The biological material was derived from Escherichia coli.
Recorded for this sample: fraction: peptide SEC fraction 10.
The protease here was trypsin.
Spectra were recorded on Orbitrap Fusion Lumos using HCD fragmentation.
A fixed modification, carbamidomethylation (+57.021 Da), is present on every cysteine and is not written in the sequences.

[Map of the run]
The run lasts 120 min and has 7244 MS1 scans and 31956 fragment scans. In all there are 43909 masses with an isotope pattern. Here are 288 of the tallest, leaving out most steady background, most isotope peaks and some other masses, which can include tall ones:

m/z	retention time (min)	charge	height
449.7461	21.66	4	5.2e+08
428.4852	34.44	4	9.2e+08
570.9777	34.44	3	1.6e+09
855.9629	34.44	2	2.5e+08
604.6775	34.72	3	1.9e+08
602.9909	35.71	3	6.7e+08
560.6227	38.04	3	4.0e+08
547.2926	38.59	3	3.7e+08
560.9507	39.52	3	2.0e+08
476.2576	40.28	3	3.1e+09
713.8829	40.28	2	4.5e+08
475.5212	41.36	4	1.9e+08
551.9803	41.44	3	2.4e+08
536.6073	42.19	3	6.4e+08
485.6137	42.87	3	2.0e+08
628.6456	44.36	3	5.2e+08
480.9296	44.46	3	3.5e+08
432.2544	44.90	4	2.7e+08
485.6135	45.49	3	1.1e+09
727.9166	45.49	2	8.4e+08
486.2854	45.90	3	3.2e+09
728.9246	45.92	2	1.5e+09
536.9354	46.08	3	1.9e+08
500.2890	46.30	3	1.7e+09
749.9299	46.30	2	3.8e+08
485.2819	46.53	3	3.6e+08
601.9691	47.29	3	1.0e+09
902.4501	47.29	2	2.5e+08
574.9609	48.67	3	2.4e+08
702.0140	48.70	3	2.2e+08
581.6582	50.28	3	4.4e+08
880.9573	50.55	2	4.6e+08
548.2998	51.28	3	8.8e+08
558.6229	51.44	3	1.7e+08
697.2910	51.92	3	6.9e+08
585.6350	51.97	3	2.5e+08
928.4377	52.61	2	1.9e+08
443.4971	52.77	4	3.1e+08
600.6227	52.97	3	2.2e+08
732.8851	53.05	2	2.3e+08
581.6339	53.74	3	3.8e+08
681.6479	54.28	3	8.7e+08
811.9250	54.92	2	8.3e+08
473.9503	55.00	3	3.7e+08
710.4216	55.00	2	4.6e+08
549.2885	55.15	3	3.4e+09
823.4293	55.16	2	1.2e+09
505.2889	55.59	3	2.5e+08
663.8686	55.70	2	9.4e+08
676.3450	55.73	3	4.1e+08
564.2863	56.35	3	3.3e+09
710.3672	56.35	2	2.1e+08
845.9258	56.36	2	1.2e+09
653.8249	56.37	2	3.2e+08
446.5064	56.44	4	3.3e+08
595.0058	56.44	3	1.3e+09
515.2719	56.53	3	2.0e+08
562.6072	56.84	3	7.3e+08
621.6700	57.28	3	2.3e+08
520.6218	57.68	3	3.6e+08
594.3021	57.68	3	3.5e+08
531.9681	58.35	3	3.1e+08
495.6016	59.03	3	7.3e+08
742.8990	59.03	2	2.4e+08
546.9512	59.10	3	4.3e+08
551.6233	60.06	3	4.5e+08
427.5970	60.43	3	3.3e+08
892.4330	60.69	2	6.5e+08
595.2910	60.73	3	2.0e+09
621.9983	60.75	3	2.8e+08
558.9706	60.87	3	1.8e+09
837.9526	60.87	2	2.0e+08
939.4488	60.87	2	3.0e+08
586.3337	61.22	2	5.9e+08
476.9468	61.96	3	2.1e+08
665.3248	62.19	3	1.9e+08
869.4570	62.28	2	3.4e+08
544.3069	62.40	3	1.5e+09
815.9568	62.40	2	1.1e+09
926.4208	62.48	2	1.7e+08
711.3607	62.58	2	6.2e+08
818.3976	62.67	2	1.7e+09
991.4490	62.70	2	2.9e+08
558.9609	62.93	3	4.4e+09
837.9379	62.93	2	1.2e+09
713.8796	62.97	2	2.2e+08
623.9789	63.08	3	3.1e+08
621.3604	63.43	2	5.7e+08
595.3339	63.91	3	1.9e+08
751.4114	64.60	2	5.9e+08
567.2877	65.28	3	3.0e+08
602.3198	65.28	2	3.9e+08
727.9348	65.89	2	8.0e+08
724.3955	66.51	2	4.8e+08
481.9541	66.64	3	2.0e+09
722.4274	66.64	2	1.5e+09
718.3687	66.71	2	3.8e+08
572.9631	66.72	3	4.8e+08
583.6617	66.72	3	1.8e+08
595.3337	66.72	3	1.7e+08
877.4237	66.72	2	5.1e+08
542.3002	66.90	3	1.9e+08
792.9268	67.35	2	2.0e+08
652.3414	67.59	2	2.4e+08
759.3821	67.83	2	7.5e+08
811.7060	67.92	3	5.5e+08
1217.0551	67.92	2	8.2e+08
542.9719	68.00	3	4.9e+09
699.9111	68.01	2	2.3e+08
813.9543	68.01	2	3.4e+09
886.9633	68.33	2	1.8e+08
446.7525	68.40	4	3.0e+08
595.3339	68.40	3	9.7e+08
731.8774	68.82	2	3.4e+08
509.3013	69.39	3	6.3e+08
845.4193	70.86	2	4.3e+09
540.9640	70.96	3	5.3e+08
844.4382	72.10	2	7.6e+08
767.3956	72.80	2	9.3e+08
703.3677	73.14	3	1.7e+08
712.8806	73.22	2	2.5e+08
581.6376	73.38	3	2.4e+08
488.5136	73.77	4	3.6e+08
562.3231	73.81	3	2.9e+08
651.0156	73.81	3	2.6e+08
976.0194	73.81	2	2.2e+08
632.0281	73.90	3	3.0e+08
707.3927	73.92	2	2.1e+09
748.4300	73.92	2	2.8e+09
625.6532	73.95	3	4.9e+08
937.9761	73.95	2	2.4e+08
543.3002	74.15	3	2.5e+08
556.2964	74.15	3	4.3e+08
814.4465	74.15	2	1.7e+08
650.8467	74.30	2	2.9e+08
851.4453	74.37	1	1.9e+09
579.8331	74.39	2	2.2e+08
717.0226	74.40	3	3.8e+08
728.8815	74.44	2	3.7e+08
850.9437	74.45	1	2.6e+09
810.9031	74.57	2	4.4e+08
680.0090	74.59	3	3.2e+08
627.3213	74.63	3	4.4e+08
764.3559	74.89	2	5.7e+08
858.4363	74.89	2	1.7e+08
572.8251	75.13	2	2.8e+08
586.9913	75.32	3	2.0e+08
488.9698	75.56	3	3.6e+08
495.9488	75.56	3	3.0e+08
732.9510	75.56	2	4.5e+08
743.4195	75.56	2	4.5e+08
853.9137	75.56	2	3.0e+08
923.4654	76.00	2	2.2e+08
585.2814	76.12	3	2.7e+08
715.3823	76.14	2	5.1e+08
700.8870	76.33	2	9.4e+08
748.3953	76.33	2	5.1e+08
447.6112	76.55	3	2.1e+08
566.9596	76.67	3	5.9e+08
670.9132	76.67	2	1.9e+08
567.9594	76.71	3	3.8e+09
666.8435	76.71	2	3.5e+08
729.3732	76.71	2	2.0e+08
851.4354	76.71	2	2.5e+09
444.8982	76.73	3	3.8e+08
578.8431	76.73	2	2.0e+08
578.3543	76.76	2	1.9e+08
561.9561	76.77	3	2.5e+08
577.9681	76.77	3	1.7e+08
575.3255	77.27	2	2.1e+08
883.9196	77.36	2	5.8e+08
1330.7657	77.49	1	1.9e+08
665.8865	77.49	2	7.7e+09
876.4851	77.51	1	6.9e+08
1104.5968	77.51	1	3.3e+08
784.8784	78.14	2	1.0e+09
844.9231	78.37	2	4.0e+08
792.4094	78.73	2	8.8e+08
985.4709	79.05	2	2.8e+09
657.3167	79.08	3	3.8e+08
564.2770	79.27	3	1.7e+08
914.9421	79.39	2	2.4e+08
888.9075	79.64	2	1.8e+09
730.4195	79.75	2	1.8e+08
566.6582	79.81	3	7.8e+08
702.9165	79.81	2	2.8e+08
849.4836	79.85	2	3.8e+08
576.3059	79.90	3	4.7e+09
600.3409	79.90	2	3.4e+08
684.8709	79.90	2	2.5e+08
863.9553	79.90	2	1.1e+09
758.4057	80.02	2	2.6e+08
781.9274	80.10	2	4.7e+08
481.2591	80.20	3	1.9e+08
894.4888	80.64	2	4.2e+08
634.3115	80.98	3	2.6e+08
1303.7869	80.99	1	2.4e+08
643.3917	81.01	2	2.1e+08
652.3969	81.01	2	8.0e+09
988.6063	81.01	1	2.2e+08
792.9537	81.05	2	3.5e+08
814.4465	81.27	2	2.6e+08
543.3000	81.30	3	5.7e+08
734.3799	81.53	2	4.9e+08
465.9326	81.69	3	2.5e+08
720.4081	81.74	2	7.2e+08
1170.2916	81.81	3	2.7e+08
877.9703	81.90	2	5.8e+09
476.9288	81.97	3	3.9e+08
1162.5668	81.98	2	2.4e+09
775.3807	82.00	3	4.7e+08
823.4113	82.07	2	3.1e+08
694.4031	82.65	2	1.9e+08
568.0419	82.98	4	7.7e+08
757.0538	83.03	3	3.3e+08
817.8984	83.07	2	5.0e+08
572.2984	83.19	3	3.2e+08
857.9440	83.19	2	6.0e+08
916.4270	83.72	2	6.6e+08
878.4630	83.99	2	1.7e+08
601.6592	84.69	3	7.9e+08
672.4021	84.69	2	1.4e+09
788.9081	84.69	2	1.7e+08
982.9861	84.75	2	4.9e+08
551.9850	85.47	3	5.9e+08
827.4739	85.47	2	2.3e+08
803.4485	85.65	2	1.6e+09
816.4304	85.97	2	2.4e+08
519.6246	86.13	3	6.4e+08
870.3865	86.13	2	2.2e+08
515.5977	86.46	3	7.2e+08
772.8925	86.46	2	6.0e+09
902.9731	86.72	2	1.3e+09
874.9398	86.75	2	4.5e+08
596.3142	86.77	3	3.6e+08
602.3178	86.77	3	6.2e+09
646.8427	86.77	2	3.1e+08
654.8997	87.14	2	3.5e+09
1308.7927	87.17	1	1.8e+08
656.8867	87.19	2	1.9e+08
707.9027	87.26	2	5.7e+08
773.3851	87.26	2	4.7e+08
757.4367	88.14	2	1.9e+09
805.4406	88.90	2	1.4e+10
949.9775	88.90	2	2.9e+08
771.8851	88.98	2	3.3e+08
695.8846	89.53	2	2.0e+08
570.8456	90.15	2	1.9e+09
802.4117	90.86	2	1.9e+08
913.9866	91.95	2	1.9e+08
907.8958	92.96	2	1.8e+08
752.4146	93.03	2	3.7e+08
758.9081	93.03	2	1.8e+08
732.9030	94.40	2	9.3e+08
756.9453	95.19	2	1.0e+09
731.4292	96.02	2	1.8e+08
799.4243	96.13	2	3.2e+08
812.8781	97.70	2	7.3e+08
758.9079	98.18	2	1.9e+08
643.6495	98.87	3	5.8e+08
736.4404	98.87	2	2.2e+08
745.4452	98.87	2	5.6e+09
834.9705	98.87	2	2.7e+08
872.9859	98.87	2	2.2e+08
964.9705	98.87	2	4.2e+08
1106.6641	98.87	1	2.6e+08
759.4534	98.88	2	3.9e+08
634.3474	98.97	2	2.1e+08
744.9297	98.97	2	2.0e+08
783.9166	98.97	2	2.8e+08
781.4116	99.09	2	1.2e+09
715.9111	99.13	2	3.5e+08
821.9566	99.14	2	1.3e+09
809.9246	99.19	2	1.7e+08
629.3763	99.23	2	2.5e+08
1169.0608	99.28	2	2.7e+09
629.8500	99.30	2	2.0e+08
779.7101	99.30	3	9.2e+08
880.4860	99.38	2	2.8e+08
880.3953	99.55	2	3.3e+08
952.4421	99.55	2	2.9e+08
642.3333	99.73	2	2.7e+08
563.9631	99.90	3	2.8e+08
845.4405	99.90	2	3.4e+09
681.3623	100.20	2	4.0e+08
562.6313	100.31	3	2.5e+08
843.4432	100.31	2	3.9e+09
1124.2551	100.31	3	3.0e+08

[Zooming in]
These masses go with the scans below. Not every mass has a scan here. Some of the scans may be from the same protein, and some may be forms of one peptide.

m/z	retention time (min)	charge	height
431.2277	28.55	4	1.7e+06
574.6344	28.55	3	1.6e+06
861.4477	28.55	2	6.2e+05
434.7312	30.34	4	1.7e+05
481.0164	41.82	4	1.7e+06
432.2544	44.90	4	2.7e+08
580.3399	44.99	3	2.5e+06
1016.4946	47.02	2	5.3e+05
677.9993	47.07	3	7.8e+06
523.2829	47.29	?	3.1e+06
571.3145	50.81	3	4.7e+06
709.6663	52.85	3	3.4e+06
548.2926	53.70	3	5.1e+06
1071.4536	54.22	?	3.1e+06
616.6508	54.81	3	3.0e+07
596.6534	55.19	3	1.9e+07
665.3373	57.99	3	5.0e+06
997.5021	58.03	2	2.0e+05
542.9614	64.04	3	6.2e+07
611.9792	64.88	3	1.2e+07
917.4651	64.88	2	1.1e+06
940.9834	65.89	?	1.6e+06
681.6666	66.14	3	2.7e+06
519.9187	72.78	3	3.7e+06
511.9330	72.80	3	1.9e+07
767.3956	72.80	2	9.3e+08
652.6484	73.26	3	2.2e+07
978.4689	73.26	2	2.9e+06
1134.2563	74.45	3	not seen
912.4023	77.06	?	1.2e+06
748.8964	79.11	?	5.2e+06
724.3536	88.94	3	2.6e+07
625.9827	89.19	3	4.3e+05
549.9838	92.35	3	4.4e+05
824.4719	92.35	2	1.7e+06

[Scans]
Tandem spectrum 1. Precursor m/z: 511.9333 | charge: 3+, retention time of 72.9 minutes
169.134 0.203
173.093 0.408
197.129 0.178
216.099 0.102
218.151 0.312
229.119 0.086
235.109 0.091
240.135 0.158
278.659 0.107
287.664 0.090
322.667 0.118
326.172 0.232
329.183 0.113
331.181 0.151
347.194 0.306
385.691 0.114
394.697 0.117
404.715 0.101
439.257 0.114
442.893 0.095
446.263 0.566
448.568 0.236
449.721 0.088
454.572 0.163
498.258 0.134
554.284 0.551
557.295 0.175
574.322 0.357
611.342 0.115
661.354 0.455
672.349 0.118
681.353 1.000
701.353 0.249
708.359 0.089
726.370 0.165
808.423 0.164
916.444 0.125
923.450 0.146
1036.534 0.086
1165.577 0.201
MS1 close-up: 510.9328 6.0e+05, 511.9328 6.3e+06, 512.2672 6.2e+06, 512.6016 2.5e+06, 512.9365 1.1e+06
Peaks accounted for: 169.134 (int. PV-CO) | 173.093 (b2) | 197.129 (int. PV) | 216.099 (int. SQ) | 218.151 (y2) | 229.119 (int. VE) | 235.109 (int. FS) | 278.659 (y5-H2O^2+) | 287.664 (y5^2+) | 322.667 (y6-NH3^2+) | 326.172 (int. PVE) | 329.183 (y3-H2O) | 331.181 (y6^2+) | 347.194 (y3) | 404.715 (y7^2+) | 439.257 (int. PVEL) | 446.263 (y4) | 454.572 (y12^3+) | 498.258 (b5) | 554.284 (int. PVELD) | 557.295 (y5-NH3) | 574.322 (y5) | 611.342 (b6) | 661.354 (y6) | 672.349 (y12-H2O^2+) | 681.353 (y12^2+) | 701.353 (int. PVELDF) | 708.359 (b7-H2O) | 726.370 (b7) | 808.423 (y7) | 923.450 (y8) | 1036.534 (y9) | 1165.577 (y10)
Candidate peptides:
* ATPVELDFSQVEKA - confident, 99%
From: Transcription termination/antitermination protein NusG (nusG, P0AFG1)

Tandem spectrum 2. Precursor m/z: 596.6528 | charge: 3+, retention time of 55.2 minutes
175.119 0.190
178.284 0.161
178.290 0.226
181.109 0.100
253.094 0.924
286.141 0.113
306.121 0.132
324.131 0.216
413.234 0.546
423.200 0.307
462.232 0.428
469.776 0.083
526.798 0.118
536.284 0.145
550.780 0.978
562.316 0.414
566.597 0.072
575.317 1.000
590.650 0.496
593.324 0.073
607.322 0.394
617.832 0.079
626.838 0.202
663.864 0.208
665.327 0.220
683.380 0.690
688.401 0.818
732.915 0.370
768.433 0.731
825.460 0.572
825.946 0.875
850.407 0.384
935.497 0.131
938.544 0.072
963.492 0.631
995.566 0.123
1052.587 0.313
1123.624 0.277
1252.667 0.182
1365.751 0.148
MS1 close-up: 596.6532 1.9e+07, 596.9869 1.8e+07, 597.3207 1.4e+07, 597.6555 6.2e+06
Peaks accounted for: 175.119 (y1) | 253.094 (b2) | 286.141 (int. DAV) | 306.121 (b3-H2O) | 324.131 (b3) | 413.234 (y7^2+) | 423.200 (b4) | 462.232 (y4) | 469.776 (y8^2+) | 526.798 (y10^2+) | 536.284 (b5) | 550.780 (b11^2+) | 562.316 (y11^2+) | 575.317 (y5) | 590.650 (p-H2O^3+) | 607.322 (b12^2+) | 617.832 (y12-H2O^2+) | 626.838 (y12^2+) | 663.864 (b13^2+) | 665.327 (b6) | 683.380 (y13^2+) | 688.401 (y6) | 732.915 (y14^2+) | 768.433 (y15^2+) | 825.460 (y7) | 825.946 (y16^2+) | 850.407 (b9) | 935.497 (a10) | 938.544 (y8) | 963.492 (b10) | 995.566 (y9) | 1052.587 (y10) | 1123.624 (y11) | 1252.667 (y12) | 1365.751 (y13)
Candidate peptides:
* HDAVLEAGGLHIIGTER - confident, 99%
From: Protein translocase subunit SecA (secA, P10408)

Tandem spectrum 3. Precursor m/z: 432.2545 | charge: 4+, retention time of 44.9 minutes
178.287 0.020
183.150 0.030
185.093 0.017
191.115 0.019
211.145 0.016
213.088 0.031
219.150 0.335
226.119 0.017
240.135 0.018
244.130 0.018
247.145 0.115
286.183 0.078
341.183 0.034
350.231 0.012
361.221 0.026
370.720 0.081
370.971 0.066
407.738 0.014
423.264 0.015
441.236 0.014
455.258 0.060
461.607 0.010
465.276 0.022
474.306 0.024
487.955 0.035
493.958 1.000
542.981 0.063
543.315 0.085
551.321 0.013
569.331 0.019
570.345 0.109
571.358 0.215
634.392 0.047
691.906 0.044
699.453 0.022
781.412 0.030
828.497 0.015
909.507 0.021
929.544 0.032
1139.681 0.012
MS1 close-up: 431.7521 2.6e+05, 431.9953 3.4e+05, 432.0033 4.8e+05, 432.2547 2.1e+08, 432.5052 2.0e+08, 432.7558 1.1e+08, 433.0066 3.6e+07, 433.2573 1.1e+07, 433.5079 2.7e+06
Peaks accounted for: none made
Candidate peptides: not identified

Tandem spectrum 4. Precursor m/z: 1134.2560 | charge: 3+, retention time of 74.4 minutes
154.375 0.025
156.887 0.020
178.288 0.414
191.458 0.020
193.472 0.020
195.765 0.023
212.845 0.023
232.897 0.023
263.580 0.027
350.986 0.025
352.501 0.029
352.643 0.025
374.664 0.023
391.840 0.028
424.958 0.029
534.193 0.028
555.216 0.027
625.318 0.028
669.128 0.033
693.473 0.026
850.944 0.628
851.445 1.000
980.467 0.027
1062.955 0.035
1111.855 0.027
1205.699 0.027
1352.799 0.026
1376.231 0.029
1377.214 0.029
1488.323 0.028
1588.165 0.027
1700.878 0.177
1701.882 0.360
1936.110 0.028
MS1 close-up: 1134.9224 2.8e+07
Peaks accounted for: none made
Candidate peptides: unassigned

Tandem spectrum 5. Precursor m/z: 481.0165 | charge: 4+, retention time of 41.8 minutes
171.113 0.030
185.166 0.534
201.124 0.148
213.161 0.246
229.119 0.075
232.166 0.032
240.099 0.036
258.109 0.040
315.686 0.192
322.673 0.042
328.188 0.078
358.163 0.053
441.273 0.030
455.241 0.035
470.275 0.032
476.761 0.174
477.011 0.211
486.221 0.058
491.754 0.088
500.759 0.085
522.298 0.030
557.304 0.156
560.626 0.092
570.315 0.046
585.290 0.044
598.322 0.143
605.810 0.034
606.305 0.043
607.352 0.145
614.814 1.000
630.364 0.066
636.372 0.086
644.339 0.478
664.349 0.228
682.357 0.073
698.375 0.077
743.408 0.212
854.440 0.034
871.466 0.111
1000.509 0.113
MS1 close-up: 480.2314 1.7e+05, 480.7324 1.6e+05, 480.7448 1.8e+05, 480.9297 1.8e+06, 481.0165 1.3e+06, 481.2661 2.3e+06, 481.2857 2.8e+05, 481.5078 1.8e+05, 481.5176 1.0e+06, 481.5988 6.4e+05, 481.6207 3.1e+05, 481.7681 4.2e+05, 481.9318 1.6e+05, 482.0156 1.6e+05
Peaks accounted for: 315.686 (y5^2+) | 455.241 (y12^3+) | 476.761 (p-NH3^4+) | 477.011 (p-NH3^4+ M+1) | 560.626 (y15^3+) | 598.322 (y16^3+) | 630.364 (y5) | 682.357 (y12^2+)
Candidate peptides:
* KLGMKPGEAIEHPWVTK - fairly confident, 90%
From: Protein translocase subunit SecA (secA, P10408)

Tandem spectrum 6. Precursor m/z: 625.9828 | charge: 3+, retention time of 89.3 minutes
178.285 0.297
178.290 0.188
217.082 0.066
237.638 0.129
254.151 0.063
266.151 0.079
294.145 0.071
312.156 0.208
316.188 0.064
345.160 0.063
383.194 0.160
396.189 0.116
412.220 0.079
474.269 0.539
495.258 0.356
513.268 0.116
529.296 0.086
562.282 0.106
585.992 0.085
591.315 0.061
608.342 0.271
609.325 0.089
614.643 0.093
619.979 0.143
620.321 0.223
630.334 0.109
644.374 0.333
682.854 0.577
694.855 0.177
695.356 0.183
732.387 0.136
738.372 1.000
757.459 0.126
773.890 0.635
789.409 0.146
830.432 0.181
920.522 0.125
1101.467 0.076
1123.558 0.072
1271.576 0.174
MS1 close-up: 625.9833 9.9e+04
Peaks accounted for: 217.082 (b2) | 237.638 (y4^2+) | 312.156 (b3-H2O) | 383.194 (b4-H2O) | 474.269 (y4) | 529.296 (y9^2+) | 619.979 (p-H2O^3+) | 630.334 (y11^2+) | 644.374 (y6) | 694.855 (y12^2+) | 695.356 (y12^2+ M+1) | 738.372 (y13^2+) | 757.459 (y7) | 773.890 (y14^2+) | 830.432 (y15^2+) | 920.522 (y8) | 1101.467 (b10-H2O) | 1271.576 (b12-H2O)
Candidate peptides:
* ESLASEAMHYLGIPTTR - confident, 99%
From: Protein nucleotidyltransferase YdiU (ydiU, Q8X5W3) (or a close relative)

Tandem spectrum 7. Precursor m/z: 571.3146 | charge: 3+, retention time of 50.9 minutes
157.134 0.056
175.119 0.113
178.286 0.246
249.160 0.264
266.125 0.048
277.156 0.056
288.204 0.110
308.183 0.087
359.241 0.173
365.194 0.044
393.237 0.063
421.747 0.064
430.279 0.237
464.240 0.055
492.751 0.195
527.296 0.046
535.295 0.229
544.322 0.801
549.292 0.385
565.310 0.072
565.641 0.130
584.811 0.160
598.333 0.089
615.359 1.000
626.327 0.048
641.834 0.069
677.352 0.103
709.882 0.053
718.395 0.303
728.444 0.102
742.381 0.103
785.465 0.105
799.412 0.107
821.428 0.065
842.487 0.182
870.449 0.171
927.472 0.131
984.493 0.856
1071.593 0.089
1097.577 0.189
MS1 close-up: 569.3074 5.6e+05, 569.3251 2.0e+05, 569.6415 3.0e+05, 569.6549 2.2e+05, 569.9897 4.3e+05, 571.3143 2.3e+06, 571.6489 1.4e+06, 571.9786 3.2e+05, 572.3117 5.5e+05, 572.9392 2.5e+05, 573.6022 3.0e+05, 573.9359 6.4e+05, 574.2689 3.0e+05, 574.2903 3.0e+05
Peaks accounted for: 175.119 (y1) | 249.160 (a2) | 266.125 (int. GAH) | 277.156 (b2) | 288.204 (y2) | 308.183 (y6^2+) | 359.241 (y3) | 365.194 (int. GAHV) | 393.237 (y8^2+) | 421.747 (y9^2+) | 430.279 (y4) | 464.240 (b10^2+) | 492.751 (b11^2+) | 527.296 (y5-NH3) | 544.322 (y5) | 549.292 (b12^2+) | 565.310 (p-H2O^3+) | 565.641 (p-NH3^3+) | 584.811 (b13^2+) | 598.333 (y6-NH3) | 615.359 (y6) | 641.834 (b14^2+) | 677.352 (b15^2+) | 709.882 (y16-NH3^2+) | 718.395 (y16^2+) | 728.444 (y7) | 785.465 (y8) | 799.412 (b8) | 842.487 (y9) | 870.449 (b9) | 927.472 (b10) | 984.493 (b11) | 1071.593 (y12) | 1097.577 (b12)
Candidate peptides:
* YIGAHVSAAGGLANAAIR - confident, 99%
From: Probable endonuclease 4 (nfo, P0A6C2)

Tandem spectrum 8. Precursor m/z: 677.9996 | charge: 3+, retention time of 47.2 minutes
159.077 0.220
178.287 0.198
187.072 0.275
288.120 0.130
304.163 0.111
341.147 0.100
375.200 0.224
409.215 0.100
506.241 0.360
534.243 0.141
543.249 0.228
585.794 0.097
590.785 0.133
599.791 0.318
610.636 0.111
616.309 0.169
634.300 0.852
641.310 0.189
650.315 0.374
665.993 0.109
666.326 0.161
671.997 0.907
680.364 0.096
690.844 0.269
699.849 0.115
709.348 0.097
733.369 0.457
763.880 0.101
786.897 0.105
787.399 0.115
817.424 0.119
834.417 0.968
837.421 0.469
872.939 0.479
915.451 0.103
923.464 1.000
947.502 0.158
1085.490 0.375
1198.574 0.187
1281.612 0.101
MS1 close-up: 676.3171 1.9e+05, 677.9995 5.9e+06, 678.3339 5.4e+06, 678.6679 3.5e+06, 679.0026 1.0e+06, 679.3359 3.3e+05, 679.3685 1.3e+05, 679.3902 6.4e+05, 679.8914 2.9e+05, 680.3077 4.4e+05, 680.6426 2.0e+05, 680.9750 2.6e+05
Peaks accounted for: 159.077 (a2) | 187.072 (b2) | 288.120 (b3) | 304.163 (y2) | 341.147 (b4-H2O) | 375.200 (y3) | 506.241 (y4) | 534.243 (b10-H2O^2+) | 543.249 (b10^2+) | 590.785 (b11-H2O^2+) | 599.791 (b11^2+) | 616.309 (b6) | 634.300 (y5) | 641.310 (b12-H2O^2+) | 650.315 (b12^2+) | 671.997 (p-H2O^3+) | 690.844 (b13-H2O^2+) | 699.849 (b13^2+) | 733.369 (y6) | 763.880 (b14^2+) | 786.897 (y13^2+) | 787.399 (y13^2+ M+1) | 834.417 (y7) | 837.421 (y14^2+) | 872.939 (y15^2+) | 923.464 (y16^2+) | 947.502 (y8) | 1085.490 (b10) | 1198.574 (b11) | 1281.612 (b12-H2O)
Candidate peptides:
* GETATRPQDEITVQMAER - confident, 99%
From: Exoribonuclease 2 (rnb, Q8X7D6)

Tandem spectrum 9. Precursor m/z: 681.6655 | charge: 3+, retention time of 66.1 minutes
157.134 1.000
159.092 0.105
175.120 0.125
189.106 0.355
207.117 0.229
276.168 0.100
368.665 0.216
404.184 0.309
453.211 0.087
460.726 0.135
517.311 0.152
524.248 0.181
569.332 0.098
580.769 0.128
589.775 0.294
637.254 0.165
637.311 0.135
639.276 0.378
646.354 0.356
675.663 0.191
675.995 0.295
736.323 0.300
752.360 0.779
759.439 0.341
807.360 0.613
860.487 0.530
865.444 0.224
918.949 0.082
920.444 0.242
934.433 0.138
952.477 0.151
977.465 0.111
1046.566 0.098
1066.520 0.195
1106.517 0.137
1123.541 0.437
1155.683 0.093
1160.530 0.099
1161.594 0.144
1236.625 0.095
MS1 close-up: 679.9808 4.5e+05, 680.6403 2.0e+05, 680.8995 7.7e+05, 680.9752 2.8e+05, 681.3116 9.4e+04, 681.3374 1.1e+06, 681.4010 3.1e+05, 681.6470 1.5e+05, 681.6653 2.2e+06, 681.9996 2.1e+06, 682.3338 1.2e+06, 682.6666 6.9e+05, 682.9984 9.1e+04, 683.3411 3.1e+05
Peaks accounted for: 175.120 (y1) | 368.665 (b7^2+) | 404.184 (b8^2+) | 453.211 (y3) | 460.726 (b9^2+) | 524.248 (y4) | 580.769 (b12-H2O^2+) | 589.775 (b12^2+) | 637.254 (b6) | 637.311 (b13-H2O^2+) | 639.276 (y5) | 675.663 (p-H2O^3+) | 675.995 (p-NH3^3+) | 736.323 (b7) | 752.360 (y6) | 807.360 (b8) | 865.444 (y7) | 920.444 (b9) | 952.477 (y8) | 977.465 (b10) | 1066.520 (y9) | 1106.517 (y10-NH3) | 1123.541 (y10) | 1160.530 (b12-H2O) | 1236.625 (y11)
Candidate peptides:
* HANPCGVAIGNSILDAYDR - confident, 99%
From: Bifunctional purine biosynthesis protein PurH (purH, Q8X611)

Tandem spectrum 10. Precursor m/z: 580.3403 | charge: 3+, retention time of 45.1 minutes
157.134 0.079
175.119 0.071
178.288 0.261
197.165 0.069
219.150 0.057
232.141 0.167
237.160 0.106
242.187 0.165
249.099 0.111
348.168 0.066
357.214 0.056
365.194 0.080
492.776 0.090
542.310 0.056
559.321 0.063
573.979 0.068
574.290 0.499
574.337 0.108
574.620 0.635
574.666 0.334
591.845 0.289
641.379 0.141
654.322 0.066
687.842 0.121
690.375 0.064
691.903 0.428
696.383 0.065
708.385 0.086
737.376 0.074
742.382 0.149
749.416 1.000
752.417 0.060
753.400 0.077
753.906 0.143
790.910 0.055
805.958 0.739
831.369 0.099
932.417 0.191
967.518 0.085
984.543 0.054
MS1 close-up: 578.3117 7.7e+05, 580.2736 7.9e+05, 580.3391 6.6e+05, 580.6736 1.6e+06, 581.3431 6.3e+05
Peaks accounted for: 175.119 (y1) | 242.187 (b2) | 357.214 (b3) | 492.776 (y8^2+) | 542.310 (y9^2+) | 574.337 (p-H2O^3+) | 574.666 (p-NH3^3+) | 591.845 (y10^2+) | 641.379 (y11^2+) | 691.903 (y12^2+) | 749.416 (y13^2+) | 805.958 (y14^2+) | 967.518 (y8-NH3) | 984.543 (y8)
Candidate peptides:
* KLDTVVVPTNRPMIR - confident, 99%
From: Protein translocase subunit SecA (secA, P10408)

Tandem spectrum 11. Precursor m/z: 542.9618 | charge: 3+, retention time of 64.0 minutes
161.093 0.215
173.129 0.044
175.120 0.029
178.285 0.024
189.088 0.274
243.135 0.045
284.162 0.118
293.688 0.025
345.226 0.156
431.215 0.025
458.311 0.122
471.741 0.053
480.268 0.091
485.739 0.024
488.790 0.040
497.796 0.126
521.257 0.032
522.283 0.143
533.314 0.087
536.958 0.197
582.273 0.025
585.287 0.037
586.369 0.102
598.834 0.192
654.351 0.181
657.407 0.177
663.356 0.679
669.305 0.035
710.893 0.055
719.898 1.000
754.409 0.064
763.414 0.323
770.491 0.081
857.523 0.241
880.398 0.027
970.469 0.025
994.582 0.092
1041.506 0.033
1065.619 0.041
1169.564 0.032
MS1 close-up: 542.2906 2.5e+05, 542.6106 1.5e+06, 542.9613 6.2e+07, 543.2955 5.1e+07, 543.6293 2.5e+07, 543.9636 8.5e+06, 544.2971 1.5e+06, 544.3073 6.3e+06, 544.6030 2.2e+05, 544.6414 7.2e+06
Peaks accounted for: 161.093 (a2) | 189.088 (b2) | 243.135 (int. IE) | 284.162 (b3-H2O) | 293.688 (y5^2+) | 345.226 (y3) | 431.215 (b4) | 458.311 (y4) | 480.268 (y13^3+) | 485.739 (b9^2+) | 488.790 (y9-H2O^2+) | 497.796 (y9^2+) | 521.257 (b10^2+) | 533.314 (y10^2+) | 536.958 (p-H2O^3+) | 585.287 (b11^2+) | 586.369 (y5) | 598.834 (y11^2+) | 654.351 (y12-H2O^2+) | 657.407 (y6) | 663.356 (y12^2+) | 710.893 (y13-H2O^2+) | 719.898 (y13^2+) | 754.409 (y14-H2O^2+) | 763.414 (y14^2+) | 770.491 (y7) | 857.523 (y8) | 970.469 (b9) | 994.582 (y9) | 1041.506 (b10) | 1065.619 (y10) | 1169.564 (b11)
Candidate peptides:
* TSIEMAHSLAQIGVR(me) - leaning, 70%
From: DUF1382 family protein (Z0950, A0A9Q6ZC99), if the peptide is right

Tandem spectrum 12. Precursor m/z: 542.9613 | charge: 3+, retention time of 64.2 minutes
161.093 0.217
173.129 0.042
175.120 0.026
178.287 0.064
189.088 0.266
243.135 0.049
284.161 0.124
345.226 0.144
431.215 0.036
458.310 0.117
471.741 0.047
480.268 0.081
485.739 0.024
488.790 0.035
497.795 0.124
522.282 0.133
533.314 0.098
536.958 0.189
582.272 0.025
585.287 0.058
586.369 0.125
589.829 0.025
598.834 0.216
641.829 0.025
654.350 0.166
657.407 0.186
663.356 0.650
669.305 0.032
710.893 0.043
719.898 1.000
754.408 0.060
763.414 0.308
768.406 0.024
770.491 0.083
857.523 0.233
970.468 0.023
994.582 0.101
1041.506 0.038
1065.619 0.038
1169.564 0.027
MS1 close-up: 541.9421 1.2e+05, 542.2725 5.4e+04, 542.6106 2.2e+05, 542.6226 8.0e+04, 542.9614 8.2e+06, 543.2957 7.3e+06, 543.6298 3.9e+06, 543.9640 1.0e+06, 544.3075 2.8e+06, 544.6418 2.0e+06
Peaks accounted for: 161.093 (a2) | 189.088 (b2) | 243.135 (int. IE) | 284.161 (b3-H2O) | 345.226 (y3) | 431.215 (b4) | 458.310 (y4) | 480.268 (y13^3+) | 485.739 (b9^2+) | 488.790 (y9-H2O^2+) | 497.795 (y9^2+) | 533.314 (y10^2+) | 536.958 (p-H2O^3+) | 585.287 (b11^2+) | 586.369 (y5) | 589.829 (y11-H2O^2+) | 598.834 (y11^2+) | 641.829 (b12^2+) | 654.350 (y12-H2O^2+) | 657.407 (y6) | 663.356 (y12^2+) | 710.893 (y13-H2O^2+) | 719.898 (y13^2+) | 754.408 (y14-H2O^2+) | 763.414 (y14^2+) | 770.491 (y7) | 857.523 (y8) | 970.468 (b9) | 994.582 (y9) | 1041.506 (b10) | 1065.619 (y10) | 1169.564 (b11)
Candidate peptides:
* TSIEMAHSLAQIGVR(me) - leaning, 70%
From: DUF1382 family protein (Z0950, A0A9Q6ZC99), if the peptide is right

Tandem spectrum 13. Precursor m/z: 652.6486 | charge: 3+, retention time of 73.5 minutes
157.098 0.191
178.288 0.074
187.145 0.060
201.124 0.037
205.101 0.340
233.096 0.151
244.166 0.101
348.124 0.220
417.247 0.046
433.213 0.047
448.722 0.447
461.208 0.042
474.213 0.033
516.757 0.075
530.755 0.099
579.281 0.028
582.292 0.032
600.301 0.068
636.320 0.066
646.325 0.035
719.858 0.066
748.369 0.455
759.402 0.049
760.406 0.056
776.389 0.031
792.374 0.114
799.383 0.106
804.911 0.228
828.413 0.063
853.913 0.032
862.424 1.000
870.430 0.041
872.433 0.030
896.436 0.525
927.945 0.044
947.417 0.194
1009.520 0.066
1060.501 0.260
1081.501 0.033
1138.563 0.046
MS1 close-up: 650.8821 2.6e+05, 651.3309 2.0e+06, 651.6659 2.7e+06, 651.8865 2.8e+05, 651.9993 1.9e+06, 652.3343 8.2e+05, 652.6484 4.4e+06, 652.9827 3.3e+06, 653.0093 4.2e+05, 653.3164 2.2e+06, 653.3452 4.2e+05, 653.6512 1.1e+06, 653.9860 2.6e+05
Peaks accounted for: 205.101 (a2) | 233.096 (b2) | 244.166 (y2) | 348.124 (b3) | 433.213 (a4) | 448.722 (y7^2+) | 461.208 (b4) | 474.213 (b9^2+) | 530.755 (b10^2+) | 579.281 (b11^2+) | 636.320 (y5) | 719.858 (y12^2+) | 748.369 (y13^2+) | 799.383 (y6) | 804.911 (y14^2+) | 853.913 (y15-NH3^2+) | 862.424 (y15^2+) | 896.436 (y7) | 927.945 (y16^2+) | 947.417 (b9) | 1009.520 (y8) | 1060.501 (b10) | 1138.563 (y9)
Candidate peptides:
* TMDIGGDKELPYMNFPK - confident, 99%
From: Phosphoenolpyruvate-protein phosphotransferase (ptsI, P08839)

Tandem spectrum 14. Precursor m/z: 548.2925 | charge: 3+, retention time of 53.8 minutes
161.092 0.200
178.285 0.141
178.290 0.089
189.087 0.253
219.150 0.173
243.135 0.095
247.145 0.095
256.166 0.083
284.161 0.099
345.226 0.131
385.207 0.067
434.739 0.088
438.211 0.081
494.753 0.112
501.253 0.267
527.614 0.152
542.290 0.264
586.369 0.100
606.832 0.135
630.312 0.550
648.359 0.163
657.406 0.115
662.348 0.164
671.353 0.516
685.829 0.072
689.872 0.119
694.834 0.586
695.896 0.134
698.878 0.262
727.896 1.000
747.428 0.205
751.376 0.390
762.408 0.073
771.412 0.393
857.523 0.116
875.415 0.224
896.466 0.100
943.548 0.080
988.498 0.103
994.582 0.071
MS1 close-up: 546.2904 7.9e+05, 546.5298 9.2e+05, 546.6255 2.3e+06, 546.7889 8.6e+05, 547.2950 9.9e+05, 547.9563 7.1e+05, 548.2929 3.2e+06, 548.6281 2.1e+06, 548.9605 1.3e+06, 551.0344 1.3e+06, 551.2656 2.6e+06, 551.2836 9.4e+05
Peaks accounted for: 161.092 (a2) | 189.087 (b2) | 243.135 (int. IE) | 284.161 (b3-H2O) | 345.226 (y3) | 542.290 (p-H2O^3+) | 586.369 (y5) | 606.832 (y11^2+) | 657.406 (y6) | 662.348 (y12-H2O^2+) | 671.353 (y12^2+) | 695.896 (y13-CH4SO^2+) | 727.896 (y13^2+) | 762.408 (y14-H2O^2+) | 771.412 (y14^2+) | 857.523 (y8) | 994.582 (y9)
Candidate peptides:
* TSIEM(ox)AHSLAQIGVR(me) - fairly confident, 85%
From: DUF1382 family protein (Z0950, A0A9Q6ZC99)

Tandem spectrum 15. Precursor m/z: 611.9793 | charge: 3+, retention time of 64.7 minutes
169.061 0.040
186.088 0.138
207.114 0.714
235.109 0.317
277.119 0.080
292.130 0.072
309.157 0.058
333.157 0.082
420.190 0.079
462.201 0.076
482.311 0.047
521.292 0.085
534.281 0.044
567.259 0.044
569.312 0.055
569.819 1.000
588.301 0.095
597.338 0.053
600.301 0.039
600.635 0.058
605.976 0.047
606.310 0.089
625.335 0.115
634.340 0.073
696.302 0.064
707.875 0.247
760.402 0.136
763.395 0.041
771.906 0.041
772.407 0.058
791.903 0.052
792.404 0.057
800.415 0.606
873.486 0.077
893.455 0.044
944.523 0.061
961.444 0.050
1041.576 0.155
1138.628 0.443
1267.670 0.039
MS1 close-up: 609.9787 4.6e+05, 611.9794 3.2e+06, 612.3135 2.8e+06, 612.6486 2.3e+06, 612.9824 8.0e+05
Peaks accounted for: 186.088 (int. GQ) | 207.114 (a2) | 235.109 (b2) | 277.119 (int. FE) | 292.130 (b3) | 333.157 (int. GQF) | 420.190 (b4) | 462.201 (int. GQFE) | 482.311 (y4) | 521.292 (y9^2+) | 567.259 (b5) | 569.819 (y10^2+) | 588.301 (y15^3+) | 597.338 (y5) | 605.976 (p-H2O^3+) | 606.310 (p-H2O^3+ M+1) | 625.335 (y11-H2O^2+) | 634.340 (y11^2+) | 696.302 (b6) | 707.875 (y12^2+) | 760.402 (y6) | 763.395 (y13-NH3^2+) | 771.906 (y13^2+) | 772.407 (y13^2+ M+1) | 791.903 (y14-NH3^2+) | 792.404 (y14-NH3^2+ M+1) | 800.415 (y14^2+) | 873.486 (y7) | 944.523 (y8) | 961.444 (b9) | 1041.576 (y9) | 1138.628 (y10) | 1267.670 (y11)
Candidate peptides:
* AYGQFEPPALYDHVVK - confident, 99%
From: Ribonucleoside-diphosphate reductase 1 subunit alpha (nrdA, P00452)

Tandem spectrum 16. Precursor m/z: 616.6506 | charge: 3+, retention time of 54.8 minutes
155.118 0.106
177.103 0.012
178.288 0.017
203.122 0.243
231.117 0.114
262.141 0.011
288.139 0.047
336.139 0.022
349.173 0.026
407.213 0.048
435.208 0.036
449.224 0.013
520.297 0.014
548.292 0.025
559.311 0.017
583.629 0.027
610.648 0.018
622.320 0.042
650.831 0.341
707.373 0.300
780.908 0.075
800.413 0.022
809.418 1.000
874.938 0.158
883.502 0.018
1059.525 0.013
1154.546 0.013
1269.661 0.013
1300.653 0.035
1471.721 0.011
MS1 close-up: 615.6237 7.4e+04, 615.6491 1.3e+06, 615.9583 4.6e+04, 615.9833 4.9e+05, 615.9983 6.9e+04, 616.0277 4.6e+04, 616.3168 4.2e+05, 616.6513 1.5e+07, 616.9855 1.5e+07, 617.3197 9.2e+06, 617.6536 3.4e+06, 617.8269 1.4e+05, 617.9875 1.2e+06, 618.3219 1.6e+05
Peaks accounted for: 203.122 (a2) | 231.117 (b2) | 262.141 (y2) | 288.139 (b3) | 336.139 (int. MGF) | 349.173 (y3) | 407.213 (a4) | 435.208 (b4) | 449.224 (int. MGFI) | 520.297 (a5) | 548.292 (b5) | 559.311 (y5) | 583.629 (y17^3+) | 610.648 (p-H2O^3+) | 622.320 (y12^2+) | 650.831 (y13^2+) | 707.373 (y14^2+) | 780.908 (y15^2+) | 800.413 (y16-H2O^2+) | 809.418 (y16^2+) | 874.938 (y17^2+) | 883.502 (y8) | 1300.653 (y13)
Candidate peptides:
* VMGFIGGTSDRPAPISDK - confident, 99%
From: Transcription termination/antitermination protein NusG (nusG, P0AFG1)

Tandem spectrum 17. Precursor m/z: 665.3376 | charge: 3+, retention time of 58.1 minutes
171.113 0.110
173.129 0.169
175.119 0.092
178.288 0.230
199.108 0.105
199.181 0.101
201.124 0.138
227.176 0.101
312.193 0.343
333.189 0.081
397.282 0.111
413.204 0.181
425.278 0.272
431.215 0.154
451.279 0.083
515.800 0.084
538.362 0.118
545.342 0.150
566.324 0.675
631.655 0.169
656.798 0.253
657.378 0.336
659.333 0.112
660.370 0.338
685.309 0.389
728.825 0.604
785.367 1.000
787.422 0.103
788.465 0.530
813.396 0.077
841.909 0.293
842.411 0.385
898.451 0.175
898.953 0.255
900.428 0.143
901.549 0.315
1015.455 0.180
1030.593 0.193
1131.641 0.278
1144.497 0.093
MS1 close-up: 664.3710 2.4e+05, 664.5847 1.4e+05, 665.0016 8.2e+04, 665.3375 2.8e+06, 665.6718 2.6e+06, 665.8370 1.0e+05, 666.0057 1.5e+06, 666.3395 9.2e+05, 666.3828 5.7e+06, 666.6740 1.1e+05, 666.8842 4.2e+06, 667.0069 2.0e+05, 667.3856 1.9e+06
Peaks accounted for: 171.113 (a2) | 173.129 (int. IS-CO) | 175.119 (y1) | 199.108 (b2) | 199.181 (int. LI-CO) | 201.124 (int. IS) | 227.176 (int. LI) | 312.193 (b3) | 397.282 (a4) | 425.278 (b4) | 538.362 (b5) | 631.655 (y17^3+) | 656.798 (y11^2+) | 659.333 (p-H2O^3+) | 685.309 (y12^2+) | 728.825 (y13^2+) | 785.367 (y14^2+) | 813.396 (y6) | 841.909 (y15^2+) | 842.411 (y15^2+ M+1) | 898.451 (y16^2+) | 898.953 (y16^2+ M+1) | 900.428 (y7) | 1015.455 (y8) | 1144.497 (y9)
Candidate peptides:
* TPLIISGPAEDSSEMYKR - confident, 99%
From: Protein translocase subunit SecA (secA, P10408)

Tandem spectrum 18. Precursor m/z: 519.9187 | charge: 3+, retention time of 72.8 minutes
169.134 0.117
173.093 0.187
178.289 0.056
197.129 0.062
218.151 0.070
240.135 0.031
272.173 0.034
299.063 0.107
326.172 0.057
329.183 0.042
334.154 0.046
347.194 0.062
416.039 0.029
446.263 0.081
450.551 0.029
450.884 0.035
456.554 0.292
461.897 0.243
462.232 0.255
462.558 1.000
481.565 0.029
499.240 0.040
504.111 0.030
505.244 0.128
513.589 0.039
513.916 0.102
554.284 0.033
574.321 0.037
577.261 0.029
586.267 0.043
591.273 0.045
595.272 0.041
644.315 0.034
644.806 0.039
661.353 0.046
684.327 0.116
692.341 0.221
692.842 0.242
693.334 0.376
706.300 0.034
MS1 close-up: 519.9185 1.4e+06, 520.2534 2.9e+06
Compared with scan 1, the neutral mass is about 23.96 Da heavier. The peaks in common include scan 1's b2, y2, y3, y4, y5 and y6. Shifted by that mass, divided by the ion's charge: scan 1's y12^2+ to 693.334, y12^3+ to 462.558.
Peaks accounted for: 173.093 (b2) | 218.151 (y2) | 326.172 (int. PVE) | 329.183 (y3-H2O) | 347.194 (y3) | 446.263 (y4) | 462.558 (y12^3+) | 513.916 (p-H2O^3+) | 574.321 (y5) | 586.267 (y10-H2O^2+) | 595.272 (y10^2+) | 644.806 (y11^2+) | 661.353 (y6) | 684.327 (y12-H2O^2+) | 693.334 (y12^2+)
Candidate peptides:
* ATPVELDFSQVEKA + an aluminium ion in place of three protons (+23.958 Da) (site open) - fairly confident, 90%
From: Transcription termination/antitermination protein NusG (nusG, P0AFG1)

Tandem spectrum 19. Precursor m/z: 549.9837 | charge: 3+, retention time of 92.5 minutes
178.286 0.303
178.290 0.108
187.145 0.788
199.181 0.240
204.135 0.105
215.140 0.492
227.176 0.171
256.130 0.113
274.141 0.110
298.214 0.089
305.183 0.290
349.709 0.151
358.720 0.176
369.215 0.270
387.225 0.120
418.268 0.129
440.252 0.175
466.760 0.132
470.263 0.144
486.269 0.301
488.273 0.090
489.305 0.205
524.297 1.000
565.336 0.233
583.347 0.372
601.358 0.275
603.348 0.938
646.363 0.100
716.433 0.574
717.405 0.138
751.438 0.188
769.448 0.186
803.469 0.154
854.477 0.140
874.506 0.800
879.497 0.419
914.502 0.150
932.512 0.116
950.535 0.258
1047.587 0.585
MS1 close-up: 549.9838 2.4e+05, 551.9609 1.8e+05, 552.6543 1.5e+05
Peaks accounted for: 187.145 (a2) | 204.135 (y2) | 215.140 (b2) | 256.130 (int. TAT-H2O) | 274.141 (int. TAT) | 305.183 (y3) | 358.720 (y7^2+) | 369.215 (b4-H2O) | 387.225 (b4) | 418.268 (y4) | 440.252 (y8^2+) | 470.263 (b5-H2O) | 488.273 (b5) | 489.305 (y5) | 524.297 (y10^2+) | 583.347 (b6-H2O) | 601.358 (b6) | 603.348 (y6) | 716.433 (y7) | 717.405 (y14^2+) | 751.438 (b8-H2O) | 769.448 (b8) | 879.497 (y8) | 914.502 (b9-H2O) | 932.512 (b9) | 950.535 (y9) | 1047.587 (y10)
Candidate peptides:
* TLTATLPAYLNALTGK - confident, 99%
From: Protein translocase subunit SecA (secA, P10408)

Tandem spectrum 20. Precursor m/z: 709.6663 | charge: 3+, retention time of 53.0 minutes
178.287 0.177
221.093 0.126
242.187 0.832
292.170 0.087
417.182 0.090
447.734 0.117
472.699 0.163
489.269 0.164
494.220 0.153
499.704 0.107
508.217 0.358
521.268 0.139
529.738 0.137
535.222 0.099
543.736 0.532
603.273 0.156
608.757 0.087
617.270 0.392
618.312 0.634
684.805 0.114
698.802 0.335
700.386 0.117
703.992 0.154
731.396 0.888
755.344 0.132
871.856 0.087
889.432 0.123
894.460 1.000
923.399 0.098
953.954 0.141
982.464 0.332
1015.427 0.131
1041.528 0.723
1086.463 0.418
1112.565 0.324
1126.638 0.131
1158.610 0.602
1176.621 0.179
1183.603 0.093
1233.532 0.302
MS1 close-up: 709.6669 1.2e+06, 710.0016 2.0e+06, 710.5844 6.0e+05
Peaks accounted for: 221.093 (b2) | 447.734 (y7^2+) | 472.699 (b8^2+) | 489.269 (y4) | 499.704 (b9-NH3^2+) | 508.217 (b9^2+) | 521.268 (y8^2+) | 535.222 (b10-NH3^2+) | 543.736 (b10^2+) | 608.757 (b11-NH3^2+) | 617.270 (b11^2+) | 618.312 (y5) | 698.802 (b12^2+) | 703.992 (p-NH3^3+) | 731.396 (y6) | 755.344 (b13^2+) | 889.432 (y15^2+) | 894.460 (y7) | 953.954 (y16^2+) | 982.464 (y17^2+) | 1015.427 (b9) | 1041.528 (y8) | 1086.463 (b10) | 1112.565 (y9) | 1183.603 (y10) | 1233.532 (b11)
Candidate peptides:
* YGENSHQQAAFYIEENVK - confident, 99%
From: Bifunctional purine biosynthesis protein PurH (purH, Q8X611)

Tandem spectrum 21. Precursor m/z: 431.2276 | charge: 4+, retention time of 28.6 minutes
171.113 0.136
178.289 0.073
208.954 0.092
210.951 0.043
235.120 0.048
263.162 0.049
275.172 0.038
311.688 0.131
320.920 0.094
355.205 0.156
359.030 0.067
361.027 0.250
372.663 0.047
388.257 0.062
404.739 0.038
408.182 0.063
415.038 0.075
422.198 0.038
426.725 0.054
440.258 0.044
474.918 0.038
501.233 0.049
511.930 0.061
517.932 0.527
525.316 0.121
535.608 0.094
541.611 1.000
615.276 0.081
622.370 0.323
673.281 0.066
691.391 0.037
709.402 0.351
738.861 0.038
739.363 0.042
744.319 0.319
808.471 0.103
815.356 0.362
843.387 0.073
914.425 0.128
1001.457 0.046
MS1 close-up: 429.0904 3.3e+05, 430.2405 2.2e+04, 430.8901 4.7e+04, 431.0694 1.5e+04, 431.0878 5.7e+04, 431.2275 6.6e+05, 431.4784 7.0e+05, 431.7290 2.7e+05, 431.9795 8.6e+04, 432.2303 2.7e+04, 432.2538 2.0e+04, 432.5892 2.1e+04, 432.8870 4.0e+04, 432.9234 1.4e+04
Peaks accounted for: 171.113 (b2) | 235.120 (int. PH) | 263.162 (y4^2+) | 275.172 (y2) | 311.688 (y5^2+) | 355.205 (y6^2+) | 388.257 (y3) | 404.739 (y7^2+) | 422.198 (b7^2+) | 426.725 (p-H2O^4+) | 440.258 (y8^2+) | 474.918 (y12^3+) | 517.932 (y13^3+) | 525.316 (y4) | 541.611 (y14^3+) | 622.370 (y5) | 691.391 (y6-H2O) | 709.402 (y6) | 808.471 (y7) | 843.387 (b7) | 914.425 (b8)
Candidate peptides:
* VAEREEEAVSPHLQK - confident, 99%
From: Ribosomal large subunit pseudouridine synthase C (rluC, Q8X8J3)

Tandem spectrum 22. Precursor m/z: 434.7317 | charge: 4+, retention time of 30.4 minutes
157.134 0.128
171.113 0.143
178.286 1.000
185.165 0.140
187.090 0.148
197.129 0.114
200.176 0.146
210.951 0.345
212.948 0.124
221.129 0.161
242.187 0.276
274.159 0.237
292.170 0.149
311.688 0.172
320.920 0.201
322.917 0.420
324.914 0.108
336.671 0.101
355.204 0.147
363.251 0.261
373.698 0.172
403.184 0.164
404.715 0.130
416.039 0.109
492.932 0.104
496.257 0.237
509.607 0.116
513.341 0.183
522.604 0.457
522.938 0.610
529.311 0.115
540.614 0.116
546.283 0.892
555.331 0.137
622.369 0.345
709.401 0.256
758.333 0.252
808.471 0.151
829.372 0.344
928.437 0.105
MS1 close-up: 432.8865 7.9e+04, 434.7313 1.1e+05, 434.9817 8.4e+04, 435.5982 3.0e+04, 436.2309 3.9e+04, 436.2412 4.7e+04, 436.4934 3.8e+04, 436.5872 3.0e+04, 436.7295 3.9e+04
Peaks accounted for: 171.113 (b2) | 311.688 (y5^2+) | 355.204 (y6^2+) | 522.604 (y13^3+) | 522.938 (y13^3+ M+1) | 546.283 (y14^3+) | 622.369 (y5) | 709.401 (y6) | 808.471 (y7) | 928.437 (b8)
Candidate peptides:
* VAERE(me)EEAVSPHLQK - doubtful, 10%
* VAEREEE(me)AVSPHLQK - doubtful, 10%
* VAEREE(me)EAVSPHLQK - doubtful, 10%
* VAE(me)REEEAVSPHLQK - doubtful, 10%
From: Ribosomal large subunit pseudouridine synthase C (rluC, Q8X8J3), if the peptide is right

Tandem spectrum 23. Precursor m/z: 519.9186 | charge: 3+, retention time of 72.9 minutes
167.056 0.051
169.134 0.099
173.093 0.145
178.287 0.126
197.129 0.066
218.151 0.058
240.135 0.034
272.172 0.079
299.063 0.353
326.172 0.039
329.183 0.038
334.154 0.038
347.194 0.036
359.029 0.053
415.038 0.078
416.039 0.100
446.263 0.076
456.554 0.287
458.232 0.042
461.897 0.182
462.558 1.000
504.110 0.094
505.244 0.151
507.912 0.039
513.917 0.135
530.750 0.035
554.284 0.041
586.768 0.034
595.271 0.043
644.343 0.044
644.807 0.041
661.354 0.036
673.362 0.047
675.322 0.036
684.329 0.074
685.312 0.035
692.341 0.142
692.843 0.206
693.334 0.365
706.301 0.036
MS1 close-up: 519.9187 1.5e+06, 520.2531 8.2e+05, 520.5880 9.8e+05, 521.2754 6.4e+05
The same precursor as scan 18 and at about the same time. Shared peaks include scan 18's y2, y3, y4, y6, y10^2+, y11^2+, y12^2+ and y12^3+.
Peaks accounted for: 173.093 (b2) | 218.151 (y2) | 326.172 (int. PVE) | 329.183 (y3-H2O) | 347.194 (y3) | 446.263 (y4) | 462.558 (y12^3+) | 513.917 (p-H2O^3+) | 530.750 (y9^2+) | 595.271 (y10^2+) | 644.807 (y11^2+) | 661.354 (y6) | 684.329 (y12-H2O^2+) | 693.334 (y12^2+)
Candidate peptides:
* ATPVELDFSQVEKA + an aluminium ion in place of three protons (+23.958 Da) (site open) - fairly confident, 90%
From: Transcription termination/antitermination protein NusG (nusG, P0AFG1)

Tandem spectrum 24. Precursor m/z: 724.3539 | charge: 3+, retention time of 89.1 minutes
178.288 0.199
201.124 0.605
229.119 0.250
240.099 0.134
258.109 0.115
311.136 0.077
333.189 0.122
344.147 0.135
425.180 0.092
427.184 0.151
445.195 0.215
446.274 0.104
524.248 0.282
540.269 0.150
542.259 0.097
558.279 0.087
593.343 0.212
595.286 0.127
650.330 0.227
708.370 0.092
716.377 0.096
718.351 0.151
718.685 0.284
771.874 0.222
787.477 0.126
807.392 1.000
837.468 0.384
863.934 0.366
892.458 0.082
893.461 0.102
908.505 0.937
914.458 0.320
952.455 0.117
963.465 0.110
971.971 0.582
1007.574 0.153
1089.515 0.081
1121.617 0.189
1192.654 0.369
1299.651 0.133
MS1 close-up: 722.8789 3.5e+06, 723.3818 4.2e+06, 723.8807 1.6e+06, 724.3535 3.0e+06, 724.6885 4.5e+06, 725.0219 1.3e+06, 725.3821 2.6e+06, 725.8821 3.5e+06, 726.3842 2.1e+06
Peaks accounted for: 201.124 (a2) | 229.119 (b2) | 344.147 (b3) | 427.184 (b4-H2O) | 445.195 (b4) | 540.269 (b5-H2O) | 558.279 (b5) | 650.330 (y10^2+) | 718.351 (p-H2O^3+) | 718.685 (p-NH3^3+) | 771.874 (y12^2+) | 807.392 (y13^2+) | 863.934 (y14^2+) | 914.458 (y15^2+) | 952.455 (y7) | 963.465 (y16-NH3^2+) | 971.971 (y16^2+) | 1089.515 (y8) | 1299.651 (y10)
Candidate peptides:
* DLDTIANEPLHYDWEALR - fairly confident, 90%
From: Ribonucleoside-diphosphate reductase 1 subunit alpha (nrdA, P00452)

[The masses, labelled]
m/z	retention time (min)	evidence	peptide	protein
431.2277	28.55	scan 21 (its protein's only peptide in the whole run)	VAEREEEAVSPHLQK	rluC (rests on one peptide)
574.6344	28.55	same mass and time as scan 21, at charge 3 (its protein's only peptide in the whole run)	VAEREEEAVSPHLQK	rluC (rests on one peptide)
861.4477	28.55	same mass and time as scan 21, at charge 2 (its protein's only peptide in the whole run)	VAEREEEAVSPHLQK	rluC (rests on one peptide)
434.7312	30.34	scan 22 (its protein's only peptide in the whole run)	VAERE(me)EEAVSPHLQK (only a guess)	rluC, if the peptide is right (rests on one peptide)
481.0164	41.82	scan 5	KLGMKPGEAIEHPWVTK	secA
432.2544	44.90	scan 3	unknown	-
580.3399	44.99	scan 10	KLDTVVVPTNRPMIR	secA
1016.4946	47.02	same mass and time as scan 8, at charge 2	GETATRPQDEITVQMAER	rnb
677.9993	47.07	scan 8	GETATRPQDEITVQMAER	rnb
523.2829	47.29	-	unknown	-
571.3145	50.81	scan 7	YIGAHVSAAGGLANAAIR	nfo
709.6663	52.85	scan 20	YGENSHQQAAFYIEENVK	purH
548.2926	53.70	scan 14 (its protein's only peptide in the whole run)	TSIEM(ox)AHSLAQIGVR(me)	DUF1382 family protein (A0A9Q6ZC99) (rests on one peptide)
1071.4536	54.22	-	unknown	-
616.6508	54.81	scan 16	VMGFIGGTSDRPAPISDK	nusG
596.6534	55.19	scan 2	HDAVLEAGGLHIIGTER	secA
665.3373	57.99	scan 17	TPLIISGPAEDSSEMYKR	secA
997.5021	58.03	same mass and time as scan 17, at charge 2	TPLIISGPAEDSSEMYKR	secA
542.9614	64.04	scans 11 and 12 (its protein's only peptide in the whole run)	TSIEMAHSLAQIGVR(me) (uncertain)	DUF1382 family protein (A0A9Q6ZC99), if the peptide is right (rests on one peptide)
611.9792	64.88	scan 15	AYGQFEPPALYDHVVK	nrdA
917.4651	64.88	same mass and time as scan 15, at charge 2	AYGQFEPPALYDHVVK	nrdA
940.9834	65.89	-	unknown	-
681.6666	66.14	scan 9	HANPCGVAIGNSILDAYDR	purH
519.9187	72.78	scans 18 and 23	ATPVELDFSQVEKA plus an aluminium ion in place of three protons (+23.958 Da), site not determined	nusG
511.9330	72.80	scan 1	ATPVELDFSQVEKA	nusG
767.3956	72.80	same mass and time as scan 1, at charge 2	ATPVELDFSQVEKA	nusG
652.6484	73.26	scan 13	TMDIGGDKELPYMNFPK	ptsI
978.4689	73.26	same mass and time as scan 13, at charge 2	TMDIGGDKELPYMNFPK	ptsI
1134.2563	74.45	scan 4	unknown	-
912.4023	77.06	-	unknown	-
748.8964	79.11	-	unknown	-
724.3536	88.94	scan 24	DLDTIANEPLHYDWEALR	nrdA
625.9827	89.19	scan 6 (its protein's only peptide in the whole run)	ESLASEAMHYLGIPTTR	ydiU (or a close relative) (rests on one peptide)
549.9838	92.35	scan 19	TLTATLPAYLNALTGK	secA
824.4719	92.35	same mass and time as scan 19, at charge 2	TLTATLPAYLNALTGK	secA

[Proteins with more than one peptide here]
- Scans 1, 16, 18 and 23: 2 peptides of Transcription termination/antitermination protein NusG (nusG, P0AFG1). These scans cover residues 89-106 and 168-181 of its 181 residues.
- Scans 2, 5, 10, 17 and 19: 5 peptides of Protein translocase subunit SecA (secA, P10408). These scans cover residues 109-124, 221-238, 406-420, 545-561 and 609-625 of its 901 residues.
- Scans 9 and 20: 2 peptides of Bifunctional purine biosynthesis protein PurH (purH, Q8X611). These scans cover residues 228-245 and 288-306 of its 529 residues.
- Scans 15 and 24: 2 peptides of Ribonucleoside-diphosphate reductase 1 subunit alpha (nrdA, P00452). These scans cover residues 93-108 and 586-603 of its 761 residues.